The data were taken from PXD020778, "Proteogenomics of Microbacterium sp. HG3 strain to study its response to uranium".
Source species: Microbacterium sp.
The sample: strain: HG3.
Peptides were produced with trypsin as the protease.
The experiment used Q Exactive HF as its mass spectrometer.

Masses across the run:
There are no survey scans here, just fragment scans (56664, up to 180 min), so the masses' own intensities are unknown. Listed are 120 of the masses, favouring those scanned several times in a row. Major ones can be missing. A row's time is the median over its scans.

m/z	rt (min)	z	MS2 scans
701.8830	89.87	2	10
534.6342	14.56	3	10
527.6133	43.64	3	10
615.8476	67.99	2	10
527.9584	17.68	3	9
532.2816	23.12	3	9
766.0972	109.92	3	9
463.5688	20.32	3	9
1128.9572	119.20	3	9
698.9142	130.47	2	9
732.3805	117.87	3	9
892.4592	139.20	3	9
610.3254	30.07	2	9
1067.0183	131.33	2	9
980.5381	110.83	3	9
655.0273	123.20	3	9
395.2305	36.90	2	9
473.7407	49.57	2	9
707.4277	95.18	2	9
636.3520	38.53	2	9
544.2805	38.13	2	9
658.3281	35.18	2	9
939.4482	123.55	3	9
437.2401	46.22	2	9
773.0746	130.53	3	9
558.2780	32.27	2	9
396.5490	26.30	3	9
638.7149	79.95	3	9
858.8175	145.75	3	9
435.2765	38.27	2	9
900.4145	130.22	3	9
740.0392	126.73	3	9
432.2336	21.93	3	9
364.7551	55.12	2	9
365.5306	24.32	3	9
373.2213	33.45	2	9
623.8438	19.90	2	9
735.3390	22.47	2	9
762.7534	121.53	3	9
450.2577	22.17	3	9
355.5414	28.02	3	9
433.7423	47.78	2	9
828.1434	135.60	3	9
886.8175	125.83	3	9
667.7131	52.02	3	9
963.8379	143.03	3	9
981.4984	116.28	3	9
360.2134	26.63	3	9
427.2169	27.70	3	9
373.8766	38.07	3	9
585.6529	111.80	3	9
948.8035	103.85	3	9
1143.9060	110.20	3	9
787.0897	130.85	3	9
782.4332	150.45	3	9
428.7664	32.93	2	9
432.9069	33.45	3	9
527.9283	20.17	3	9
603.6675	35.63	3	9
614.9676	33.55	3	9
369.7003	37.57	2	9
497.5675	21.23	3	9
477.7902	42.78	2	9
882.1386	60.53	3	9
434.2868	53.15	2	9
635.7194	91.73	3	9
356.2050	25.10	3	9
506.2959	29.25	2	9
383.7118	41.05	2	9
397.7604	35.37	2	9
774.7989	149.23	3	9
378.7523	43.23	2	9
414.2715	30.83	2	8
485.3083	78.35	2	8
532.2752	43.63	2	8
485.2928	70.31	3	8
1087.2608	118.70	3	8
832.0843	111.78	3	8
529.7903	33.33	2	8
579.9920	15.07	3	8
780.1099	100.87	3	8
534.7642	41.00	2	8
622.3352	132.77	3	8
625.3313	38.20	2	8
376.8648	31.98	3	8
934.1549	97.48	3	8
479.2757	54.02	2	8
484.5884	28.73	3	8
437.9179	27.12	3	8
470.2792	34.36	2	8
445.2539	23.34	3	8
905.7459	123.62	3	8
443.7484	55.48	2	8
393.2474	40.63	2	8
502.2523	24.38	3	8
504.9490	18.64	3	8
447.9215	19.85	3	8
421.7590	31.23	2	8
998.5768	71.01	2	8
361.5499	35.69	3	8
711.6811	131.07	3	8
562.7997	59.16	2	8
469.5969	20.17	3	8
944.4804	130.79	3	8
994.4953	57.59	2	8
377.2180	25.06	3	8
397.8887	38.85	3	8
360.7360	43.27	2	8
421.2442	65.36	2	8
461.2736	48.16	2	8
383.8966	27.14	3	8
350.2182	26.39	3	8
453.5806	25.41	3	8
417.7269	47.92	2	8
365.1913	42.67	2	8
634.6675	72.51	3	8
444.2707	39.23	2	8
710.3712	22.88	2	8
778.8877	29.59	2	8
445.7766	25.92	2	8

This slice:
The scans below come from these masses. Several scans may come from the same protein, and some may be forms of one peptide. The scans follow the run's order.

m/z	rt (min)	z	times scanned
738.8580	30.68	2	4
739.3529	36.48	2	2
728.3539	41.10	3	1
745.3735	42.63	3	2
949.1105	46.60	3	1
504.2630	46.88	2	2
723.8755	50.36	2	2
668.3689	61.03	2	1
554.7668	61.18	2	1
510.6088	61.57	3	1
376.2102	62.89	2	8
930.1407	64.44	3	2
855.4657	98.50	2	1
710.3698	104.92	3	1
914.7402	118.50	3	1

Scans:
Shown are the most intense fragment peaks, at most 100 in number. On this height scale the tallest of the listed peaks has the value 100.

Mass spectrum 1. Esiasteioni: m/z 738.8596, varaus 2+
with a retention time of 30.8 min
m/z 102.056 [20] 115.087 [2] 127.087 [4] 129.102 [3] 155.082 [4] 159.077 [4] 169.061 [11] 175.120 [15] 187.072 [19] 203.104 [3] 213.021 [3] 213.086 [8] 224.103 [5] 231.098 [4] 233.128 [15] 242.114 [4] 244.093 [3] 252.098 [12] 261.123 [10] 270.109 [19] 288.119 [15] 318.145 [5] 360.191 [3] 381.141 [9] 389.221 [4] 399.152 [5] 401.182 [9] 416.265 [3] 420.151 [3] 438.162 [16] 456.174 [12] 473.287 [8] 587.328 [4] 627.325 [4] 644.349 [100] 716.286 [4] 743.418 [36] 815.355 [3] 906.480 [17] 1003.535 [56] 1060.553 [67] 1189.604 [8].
Fragment matches: 175.120 = y(1)+ +R; 416.265 = y(4)+ +GAI; 473.287 = y(5)+ +G; 587.328 = y(6)+ +N; 644.349 = y(7)+ +G; 743.418 = y(8)+ +V; 906.480 = y(9)+ +Y; 1003.535 = y(10)+ +P; 1060.553 = y(11)+ +G; 1189.604 = y(12)+ +E; 187.072 = b(2)+ +EG; 288.119 = b(3)+ +T; 627.325 = y(7)-NH3+; 169.061 = b(2)-H2O+; 270.109 = b(3)-H2O+; 399.152 = b(4)-H2O+; 456.174 = b(5)-H2O+; 716.286 = b(7)-H2O+; 815.355 = b(8)-H2O+; 102.056 = a(1)+; 159.077 = a(2)+; 127.087 = int. GP-CO; 155.082 = int. GP; 203.104 = int. TE-CO; 213.086 = int. TE-H2O; 231.098 = int. TE; 233.128 = int. PY-CO; 261.123 = int. PY; 318.145 = int. GPY; 360.191 = int. PYV
Possible sequences:
1. EGTEGPYVGNGGAIR (secure, 99%)

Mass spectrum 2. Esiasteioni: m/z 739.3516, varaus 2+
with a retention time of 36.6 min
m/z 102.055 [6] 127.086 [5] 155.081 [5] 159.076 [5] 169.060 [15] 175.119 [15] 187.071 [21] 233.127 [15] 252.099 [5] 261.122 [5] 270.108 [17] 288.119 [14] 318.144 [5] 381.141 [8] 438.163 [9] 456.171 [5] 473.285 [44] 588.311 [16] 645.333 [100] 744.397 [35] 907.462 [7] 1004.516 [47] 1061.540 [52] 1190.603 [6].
Relative to scan 1, this peptide measures about 0.98 Da heavier. Recurring here: scan 1's b(2)+, b(3)+, y(1)+ and y(5)+. Shifted by that mass: that scan's y(6)+ to 588.311, y(7)+ to 645.333, y(8)+ to 744.397, y(9)+ to 907.462, y(10)+ to 1004.516.
Fragment matches: 175.119 = y(1)+ +R; 473.285 = y(5)+; 588.311 = y(6)+ +N(+0.98); 645.333 = y(7)+ +G; 744.397 = y(8)+ +V; 907.462 = y(9)+ +Y; 1004.516 = y(10)+ +P; 1061.540 = y(11)+ +G; 187.071 = b(2)+ +EG; 288.119 = b(3)+ +T; 169.060 = b(2)-H2O+; 270.108 = b(3)-H2O+; 456.171 = b(5)-H2O+; 102.055 = a(1)+; 159.076 = a(2)+; 127.086 = int. GP-CO; 155.081 = int. GP; 233.127 = int. PY-CO; 261.122 = int. PY; 318.144 = int. GPY
Possible sequences:
1. EGTEGPYVGN(+0.98)GGAIR (secure, 99%)

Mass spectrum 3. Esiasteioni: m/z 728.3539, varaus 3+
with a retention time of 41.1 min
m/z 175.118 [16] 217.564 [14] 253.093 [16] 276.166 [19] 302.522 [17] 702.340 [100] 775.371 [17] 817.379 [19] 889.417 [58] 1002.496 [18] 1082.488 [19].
Fragment matches: 175.118 = y(1)+ +R; 276.166 = y(2)+ +T; 702.340 = y(6)+; 1082.488 = y(10)+; 775.371 = b(7)+; 889.417 = b(8)+ +N; 1002.496 = b(9)+ +I; 253.093 = int. HD
Possible sequences:
1. RPTSAFDNIVGAHDPAEETR (probable, 90%)

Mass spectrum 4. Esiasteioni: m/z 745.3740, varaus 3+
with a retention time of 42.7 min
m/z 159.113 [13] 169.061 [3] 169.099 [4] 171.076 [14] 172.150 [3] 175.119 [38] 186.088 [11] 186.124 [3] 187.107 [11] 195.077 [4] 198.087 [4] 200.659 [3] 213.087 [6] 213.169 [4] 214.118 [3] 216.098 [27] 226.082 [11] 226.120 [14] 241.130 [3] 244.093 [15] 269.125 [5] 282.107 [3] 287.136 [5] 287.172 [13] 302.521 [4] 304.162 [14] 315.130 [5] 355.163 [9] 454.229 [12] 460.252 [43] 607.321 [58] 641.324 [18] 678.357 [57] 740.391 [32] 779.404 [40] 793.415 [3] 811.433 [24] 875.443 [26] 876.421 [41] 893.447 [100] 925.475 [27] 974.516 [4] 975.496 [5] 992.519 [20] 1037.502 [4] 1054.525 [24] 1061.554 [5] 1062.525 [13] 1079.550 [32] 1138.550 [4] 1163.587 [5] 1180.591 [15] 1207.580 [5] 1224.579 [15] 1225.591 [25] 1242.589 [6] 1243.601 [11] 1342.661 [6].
Fragment matches: 175.119 = y(1)+ +R; 304.162 = y(2)+ +E; 460.252 = y(4)+ +GV; 607.321 = y(5)+ +F; 678.357 = y(6)+ +A; 779.404 = y(7)+ +T; 893.447 = y(8)+ +N; 992.519 = y(9)+ +V; 1079.550 = y(10)+ +S; 1180.591 = y(11)+ +T; 186.124 = b(2)+ +KG; 287.172 = b(3)+ +T; 641.324 = b(6)+ +PQE; 740.391 = b(7)+ +V; 811.433 = b(8)+ +A; 925.475 = b(9)+ +N; 1054.525 = b(10)+ +E; 1242.589 = b(12)+ +TS; 287.136 = y(2)-NH3+; 875.443 = y(8)-H2O+; 876.421 = y(8)-NH3+; 974.516 = y(9)-H2O+; 975.496 = y(9)-NH3+; 1062.525 = y(10)-NH3+; 169.099 = b(2)-NH3+; 793.415 = b(8)-H2O+; 454.229 = b(9)-H2O++; 1037.502 = b(10)-NH3+; 1138.550 = b(11)-NH3+; 1224.579 = b(12)-H2O+; 159.113 = int. SV-CO; 186.088 = int. AN; 187.107 = int. SV; 198.087 = int. NT-H2O; 214.118 = int. VN; 216.098 = int. NT; 226.082 = int. NE-H2O; 226.120 = int. PQ; 244.093 = int. NE; 315.130 = int. ANE; 355.163 = int. PQE
Possible sequences:
1. KGTPQEVANETSVNTAFGVER (secure, 99%)

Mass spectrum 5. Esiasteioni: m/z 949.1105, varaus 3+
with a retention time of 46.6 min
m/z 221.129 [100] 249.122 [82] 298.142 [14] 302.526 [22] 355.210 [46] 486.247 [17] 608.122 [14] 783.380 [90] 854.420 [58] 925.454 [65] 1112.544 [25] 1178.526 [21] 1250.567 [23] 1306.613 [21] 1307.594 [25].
Fragment matches: -
Possible sequences: unknown
Some peaks fit a peptide that may have been co-isolated: TFIASEREEDAGPTNNWAAPAEMHAK (3+), giving 249.122 = b(2)+; 355.210 = y(3)+; 486.247 = y(4)+; 783.380 = y(7)+; 854.420 = y(8)+; 925.454 = y(9)+; 1178.526 = b(10)+

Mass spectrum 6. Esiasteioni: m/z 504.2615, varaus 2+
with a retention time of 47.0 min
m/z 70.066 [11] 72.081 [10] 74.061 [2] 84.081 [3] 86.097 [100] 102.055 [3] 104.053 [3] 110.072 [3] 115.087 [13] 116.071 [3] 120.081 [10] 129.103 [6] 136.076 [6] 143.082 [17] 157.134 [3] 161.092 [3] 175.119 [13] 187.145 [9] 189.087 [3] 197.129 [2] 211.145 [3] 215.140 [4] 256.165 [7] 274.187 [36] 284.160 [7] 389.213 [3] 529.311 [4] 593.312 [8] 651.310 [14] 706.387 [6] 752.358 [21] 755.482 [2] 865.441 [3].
Fragment matches: 175.119 = y(1)+ +R; 274.187 = y(2)+ +V; 389.213 = y(3)+ +D; 651.310 = y(5)+ +FD; 752.358 = y(6)+ +T; 865.441 = y(7)+ +L; 143.082 = b(2)+ +AA; 256.165 = b(3)+ +L; 115.087 = a(2)+; 187.145 = int. LT-CO; 197.129 = int. LT-H2O; 215.140 = int. LT; 72.081 = imm. V; 74.061 = imm. T; 86.097 = imm. L/I; 120.081 = imm. F
Possible sequences:
1. AALTFDDVR (secure, 99%)

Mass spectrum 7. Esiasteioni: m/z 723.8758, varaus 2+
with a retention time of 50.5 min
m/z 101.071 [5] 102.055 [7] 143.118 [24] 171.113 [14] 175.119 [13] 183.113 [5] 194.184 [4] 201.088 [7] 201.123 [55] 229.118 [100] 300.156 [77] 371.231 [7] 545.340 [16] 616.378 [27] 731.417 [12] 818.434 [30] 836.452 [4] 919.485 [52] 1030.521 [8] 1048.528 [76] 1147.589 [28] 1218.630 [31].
Fragment matches: 175.119 = y(1)+ +R; 545.340 = y(5)+; 616.378 = y(6)+ +A; 818.434 = y(8)+ +SD; 919.485 = y(9)+ +T; 1048.528 = y(10)+ +E; 1147.589 = y(11)+ +V; 1218.630 = y(12)+ +A; 229.118 = b(2)+ +VE; 300.156 = b(3)+ +A; 1030.521 = y(10)-H2O+; 201.123 = a(2)+; 143.118 = int. AV-CO; 171.113 = int. AV; 201.088 = int. EA; 371.231 = int. GSLL; 102.055 = imm. E
Possible sequences:
1. VEAVETSDAGSLLR (secure, 99%)

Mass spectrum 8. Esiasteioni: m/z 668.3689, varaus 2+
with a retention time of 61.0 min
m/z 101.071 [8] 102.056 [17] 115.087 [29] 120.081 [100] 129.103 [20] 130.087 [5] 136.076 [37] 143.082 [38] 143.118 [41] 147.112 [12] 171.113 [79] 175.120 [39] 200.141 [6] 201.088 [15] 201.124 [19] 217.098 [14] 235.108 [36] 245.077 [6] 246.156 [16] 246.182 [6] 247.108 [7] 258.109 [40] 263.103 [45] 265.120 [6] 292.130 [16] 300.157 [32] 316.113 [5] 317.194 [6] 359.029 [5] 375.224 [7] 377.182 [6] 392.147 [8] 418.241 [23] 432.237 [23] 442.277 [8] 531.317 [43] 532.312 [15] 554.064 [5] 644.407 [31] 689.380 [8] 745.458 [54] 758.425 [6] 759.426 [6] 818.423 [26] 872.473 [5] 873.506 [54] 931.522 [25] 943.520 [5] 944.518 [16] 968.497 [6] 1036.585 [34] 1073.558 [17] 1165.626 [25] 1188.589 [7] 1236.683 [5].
Fragment matches: 175.120 = y(1)+ +R; 246.156 = y(2)+ +A; 317.194 = y(3)+ +A; 418.241 = y(4)+ +T; 531.317 = y(5)+ +L; 644.407 = y(6)+ +L; 745.458 = y(7)+ +T; 873.506 = y(8)+ +Q; 1036.585 = y(9)+ +Y; 1165.626 = y(10)+ +E; 171.113 = b(2)+ +VA; 300.157 = b(3)+ +E; 1073.558 = b(10)-NH3+; 143.118 = a(2)+; 201.088 = int. AE; 292.130 = int. YQ; 101.071 = imm. Q; 102.056 = imm. E; 136.076 = imm. Y
Possible sequences:
1. VAEYQTLLTAAR (secure, 99%)
Likely co-fragmented peptide: AADFLENTVEVK (2+), giving 143.082 = b(2)+; 147.112 = y(1)+; 246.182 = y(2)+; 258.109 = b(3)+; 375.224 = y(3)+; 689.380 = y(6)+; 818.423 = y(7)+

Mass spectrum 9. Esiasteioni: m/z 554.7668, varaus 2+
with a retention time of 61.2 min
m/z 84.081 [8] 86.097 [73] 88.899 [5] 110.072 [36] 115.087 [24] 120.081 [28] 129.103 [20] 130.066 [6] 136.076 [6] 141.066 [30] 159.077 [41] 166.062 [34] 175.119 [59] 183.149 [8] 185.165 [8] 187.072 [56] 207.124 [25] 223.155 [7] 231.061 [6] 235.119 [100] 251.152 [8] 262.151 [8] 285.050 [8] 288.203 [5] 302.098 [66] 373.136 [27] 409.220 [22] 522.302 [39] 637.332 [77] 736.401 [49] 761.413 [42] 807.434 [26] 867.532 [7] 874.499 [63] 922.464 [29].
Fragment matches: 175.119 = y(1)+ +R; 262.151 = y(2)+ +S; 409.220 = y(3)+ +F; 522.302 = y(4)+ +L; 637.332 = y(5)+ +D; 736.401 = y(6)+ +V; 807.434 = y(7)+ +A; 922.464 = y(8)+ +D; 187.072 = b(2)+ +AD; 302.098 = b(3)+ +D; 373.136 = b(4)+ +A; 159.077 = a(2)+; 231.061 = int. DD; 86.097 = imm. L/I; 120.081 = imm. F
Possible sequences:
1. ADDAVDLFSR (secure, 99%)

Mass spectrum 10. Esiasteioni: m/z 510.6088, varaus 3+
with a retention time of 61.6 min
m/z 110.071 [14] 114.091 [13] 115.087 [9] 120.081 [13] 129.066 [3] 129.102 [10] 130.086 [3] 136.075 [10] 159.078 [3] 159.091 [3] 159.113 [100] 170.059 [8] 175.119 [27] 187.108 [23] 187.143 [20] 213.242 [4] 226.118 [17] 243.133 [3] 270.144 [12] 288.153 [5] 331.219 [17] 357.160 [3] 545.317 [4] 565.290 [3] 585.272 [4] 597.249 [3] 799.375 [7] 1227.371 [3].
Fragment matches: 175.119 = y(1)+ +R; 331.219 = y(2)+ +R; 545.317 = y(4)+ +VD; 565.290 = y(9)++; 187.108 = b(2)+ +SV; 288.153 = b(3)+ +T; 270.144 = b(3)-H2O+; 159.113 = a(2)+; 226.118 = int. PQ; 357.160 = int. PQM; 585.272 = int. PQMLD
Possible sequences:
1. SVTLPQMLDVDRR (secure, 99%)

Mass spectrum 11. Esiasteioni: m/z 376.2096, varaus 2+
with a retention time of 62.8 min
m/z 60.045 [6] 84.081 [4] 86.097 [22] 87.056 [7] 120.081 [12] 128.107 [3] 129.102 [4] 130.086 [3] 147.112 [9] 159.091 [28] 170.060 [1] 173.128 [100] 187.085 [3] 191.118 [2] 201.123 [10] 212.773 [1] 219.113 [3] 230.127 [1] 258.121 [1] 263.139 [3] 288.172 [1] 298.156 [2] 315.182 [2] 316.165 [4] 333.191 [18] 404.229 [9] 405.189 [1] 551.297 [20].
Fragment matches: 333.191 = y(3)+ +ASR; 404.229 = y(4)+ +A; 551.297 = y(5)+ +F; 201.123 = b(2)+ +LS; 315.182 = y(3)-H2O+; 316.165 = y(3)-NH3+; 173.128 = a(2)+; 191.118 = int. FA-CO; 219.113 = int. FA; 60.045 = imm. S; 86.097 = imm. L/I; 120.081 = imm. F
Possible sequences:
1. LSFAASR (uncertain, 40%)
2. ISFAASR (uncertain, 40%)
I/L variants: identical fragment masses.

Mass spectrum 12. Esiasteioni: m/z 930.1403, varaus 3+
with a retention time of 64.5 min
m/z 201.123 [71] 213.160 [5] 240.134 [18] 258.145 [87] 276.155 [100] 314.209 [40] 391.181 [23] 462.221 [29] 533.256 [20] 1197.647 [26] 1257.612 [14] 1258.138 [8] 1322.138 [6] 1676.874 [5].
Fragment matches: 276.155 = y(2)+ +EK; 391.181 = y(3)+ +D; 462.221 = y(4)+ +A; 533.256 = y(5)+ +A; 201.123 = b(2)+ +TV; 314.209 = b(3)+ +L; 1197.647 = b(11)+; 258.145 = y(2)-H2O+; 213.160 = int. VL
Possible sequences:
1. TVLVTSVERPDREEGTIEMLAADEK (probable, 90%)

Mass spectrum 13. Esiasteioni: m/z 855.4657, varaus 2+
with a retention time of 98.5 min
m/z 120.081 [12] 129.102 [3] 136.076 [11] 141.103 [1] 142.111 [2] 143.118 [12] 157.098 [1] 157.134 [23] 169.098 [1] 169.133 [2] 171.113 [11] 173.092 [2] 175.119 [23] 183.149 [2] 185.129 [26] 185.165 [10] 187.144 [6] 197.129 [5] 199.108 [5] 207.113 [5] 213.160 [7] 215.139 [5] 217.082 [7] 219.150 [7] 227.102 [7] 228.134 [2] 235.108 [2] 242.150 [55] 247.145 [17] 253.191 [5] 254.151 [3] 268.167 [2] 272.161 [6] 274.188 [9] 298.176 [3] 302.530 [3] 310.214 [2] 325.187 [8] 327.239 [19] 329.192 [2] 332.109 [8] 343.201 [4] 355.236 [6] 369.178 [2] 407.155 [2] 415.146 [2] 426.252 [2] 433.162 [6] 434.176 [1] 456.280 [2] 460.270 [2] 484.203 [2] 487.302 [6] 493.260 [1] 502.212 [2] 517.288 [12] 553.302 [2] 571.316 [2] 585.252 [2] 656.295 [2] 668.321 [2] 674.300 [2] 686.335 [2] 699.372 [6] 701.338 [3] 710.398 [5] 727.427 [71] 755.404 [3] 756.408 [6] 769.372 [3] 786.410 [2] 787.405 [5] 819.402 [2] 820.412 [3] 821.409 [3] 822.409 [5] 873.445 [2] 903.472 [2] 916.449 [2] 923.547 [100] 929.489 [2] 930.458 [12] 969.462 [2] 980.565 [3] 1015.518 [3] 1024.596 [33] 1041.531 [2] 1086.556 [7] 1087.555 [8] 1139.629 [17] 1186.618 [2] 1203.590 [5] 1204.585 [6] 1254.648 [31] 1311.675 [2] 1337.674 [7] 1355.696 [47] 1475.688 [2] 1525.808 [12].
Fragment matches: 175.119 = y(1)+ +R; 274.188 = y(2)+ +V; 460.270 = y(3)+ +W; 517.288 = y(4)+ +G; 727.427 = y(6)+ +PL; 923.547 = y(8)+ +PV; 1024.596 = y(9)+ +T; 1139.629 = y(10)+ +D; 1254.648 = y(11)+ +D; 1355.696 = y(12)+ +T; 1525.808 = y(14)+ +GL; 185.129 = b(2)+ +AL; 242.150 = b(3)+ +G; 355.236 = b(4)+ +L; 456.280 = b(5)+ +T; 571.316 = b(6)+ +D; 686.335 = b(7)+ +D; 710.398 = y(6)-NH3+; 1337.674 = y(12)-H2O+; 553.302 = b(6)-H2O+; 668.321 = b(7)-H2O+; 769.372 = b(8)-H2O+; 157.134 = a(2)+; 327.239 = a(4)+; 143.118 = int. LG-CO; 169.133 = int. PV-CO; 171.113 = int. LG; 187.144 = int. LT-CO; 197.129 = int. PV; 199.108 = int. TP; 215.139 = int. LT; 217.082 = int. TD; 254.151 = int. GLT-H2O; 268.167 = int. PLG; 272.161 = int. GLT; 298.176 = int. TPV; 310.214 = int. VPL; 332.109 = int. TDD
Possible sequences:
1. ALGLTDDTPVPLGWVR (secure, 99%)

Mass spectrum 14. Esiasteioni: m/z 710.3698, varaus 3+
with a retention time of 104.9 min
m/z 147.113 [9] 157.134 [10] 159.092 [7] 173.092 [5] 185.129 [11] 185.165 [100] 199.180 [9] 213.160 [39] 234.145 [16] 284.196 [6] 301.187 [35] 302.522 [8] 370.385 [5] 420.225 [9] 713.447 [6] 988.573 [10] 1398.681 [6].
Fragment matches: 147.113 = y(1)+ +K; 234.145 = y(2)+ +S; 420.225 = y(3)+ +W; 213.160 = b(2)+ +LV; 284.196 = b(3)+ +A; 185.165 = a(2)+; 157.134 = int. IA-CO; 173.092 = int. TA; 185.129 = int. IA; 159.092 = imm. W
Possible sequences:
1. LVAFTAEHGIDEIAELWSK (probable, 90%)

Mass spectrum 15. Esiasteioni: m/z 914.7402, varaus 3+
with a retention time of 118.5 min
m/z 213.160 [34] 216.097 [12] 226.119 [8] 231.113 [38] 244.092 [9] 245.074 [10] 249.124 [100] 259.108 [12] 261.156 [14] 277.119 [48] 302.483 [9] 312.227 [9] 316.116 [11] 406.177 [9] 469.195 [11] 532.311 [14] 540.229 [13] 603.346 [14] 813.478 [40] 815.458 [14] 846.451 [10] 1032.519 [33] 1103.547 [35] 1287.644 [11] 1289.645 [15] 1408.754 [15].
Fragment matches: -
Possible sequences: not identified

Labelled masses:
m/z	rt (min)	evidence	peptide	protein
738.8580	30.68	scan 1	EGTEGPYVGNGGAIR	3-isopropylmalate dehydrogenase (A0ACD4B1X5)
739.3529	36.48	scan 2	EGTEGPYVGN(+0.98)GGAIR	3-isopropylmalate dehydrogenase (A0ACD4B1X5)
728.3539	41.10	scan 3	RPTSAFDNIVGAHDPAEETR	DNA-directed RNA polymerase subunit beta (A0ACD4B3Q9)
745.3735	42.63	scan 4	KGTPQEVANETSVNTAFGVER	3-isopropylmalate dehydrogenase (A0ACD4B1X5)
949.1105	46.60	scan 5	not assigned	-
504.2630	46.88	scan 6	AALTFDDVR	-
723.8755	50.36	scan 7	VEAVETSDAGSLLR	-
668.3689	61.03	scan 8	VAEYQTLLTAAR	-
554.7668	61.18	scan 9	ADDAVDLFSR	-
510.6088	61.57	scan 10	SVTLPQMLDVDRR	-
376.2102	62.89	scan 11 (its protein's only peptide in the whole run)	LSFAASR (I or L uncertain)	Lipoprotein (A0A4Y3QRY9) (rests on one peptide)
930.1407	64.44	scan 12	TVLVTSVERPDREEGTIEMLAADEK	-
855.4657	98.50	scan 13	ALGLTDDTPVPLGWVR	-
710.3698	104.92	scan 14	LVAFTAEHGIDEIAELWSK	DNA-directed RNA polymerase subunit beta (A0ACD4B3Q9)
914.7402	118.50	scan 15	not assigned	-

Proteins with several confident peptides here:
- Scans 1, 2 and 4: 2 peptides of 3-isopropylmalate dehydrogenase (NMQ05_10030, A0ACD4B1X5, Microbacterium maritypicum). These scans cover residues 134-169 of its 347 residues.
- Scans 3 and 14: 2 peptides of DNA-directed RNA polymerase subunit beta (NMQ05_13785, A0ACD4B3Q9, Microbacterium maritypicum). These scans cover residues 11-30 and 55-73 of its 209 residues.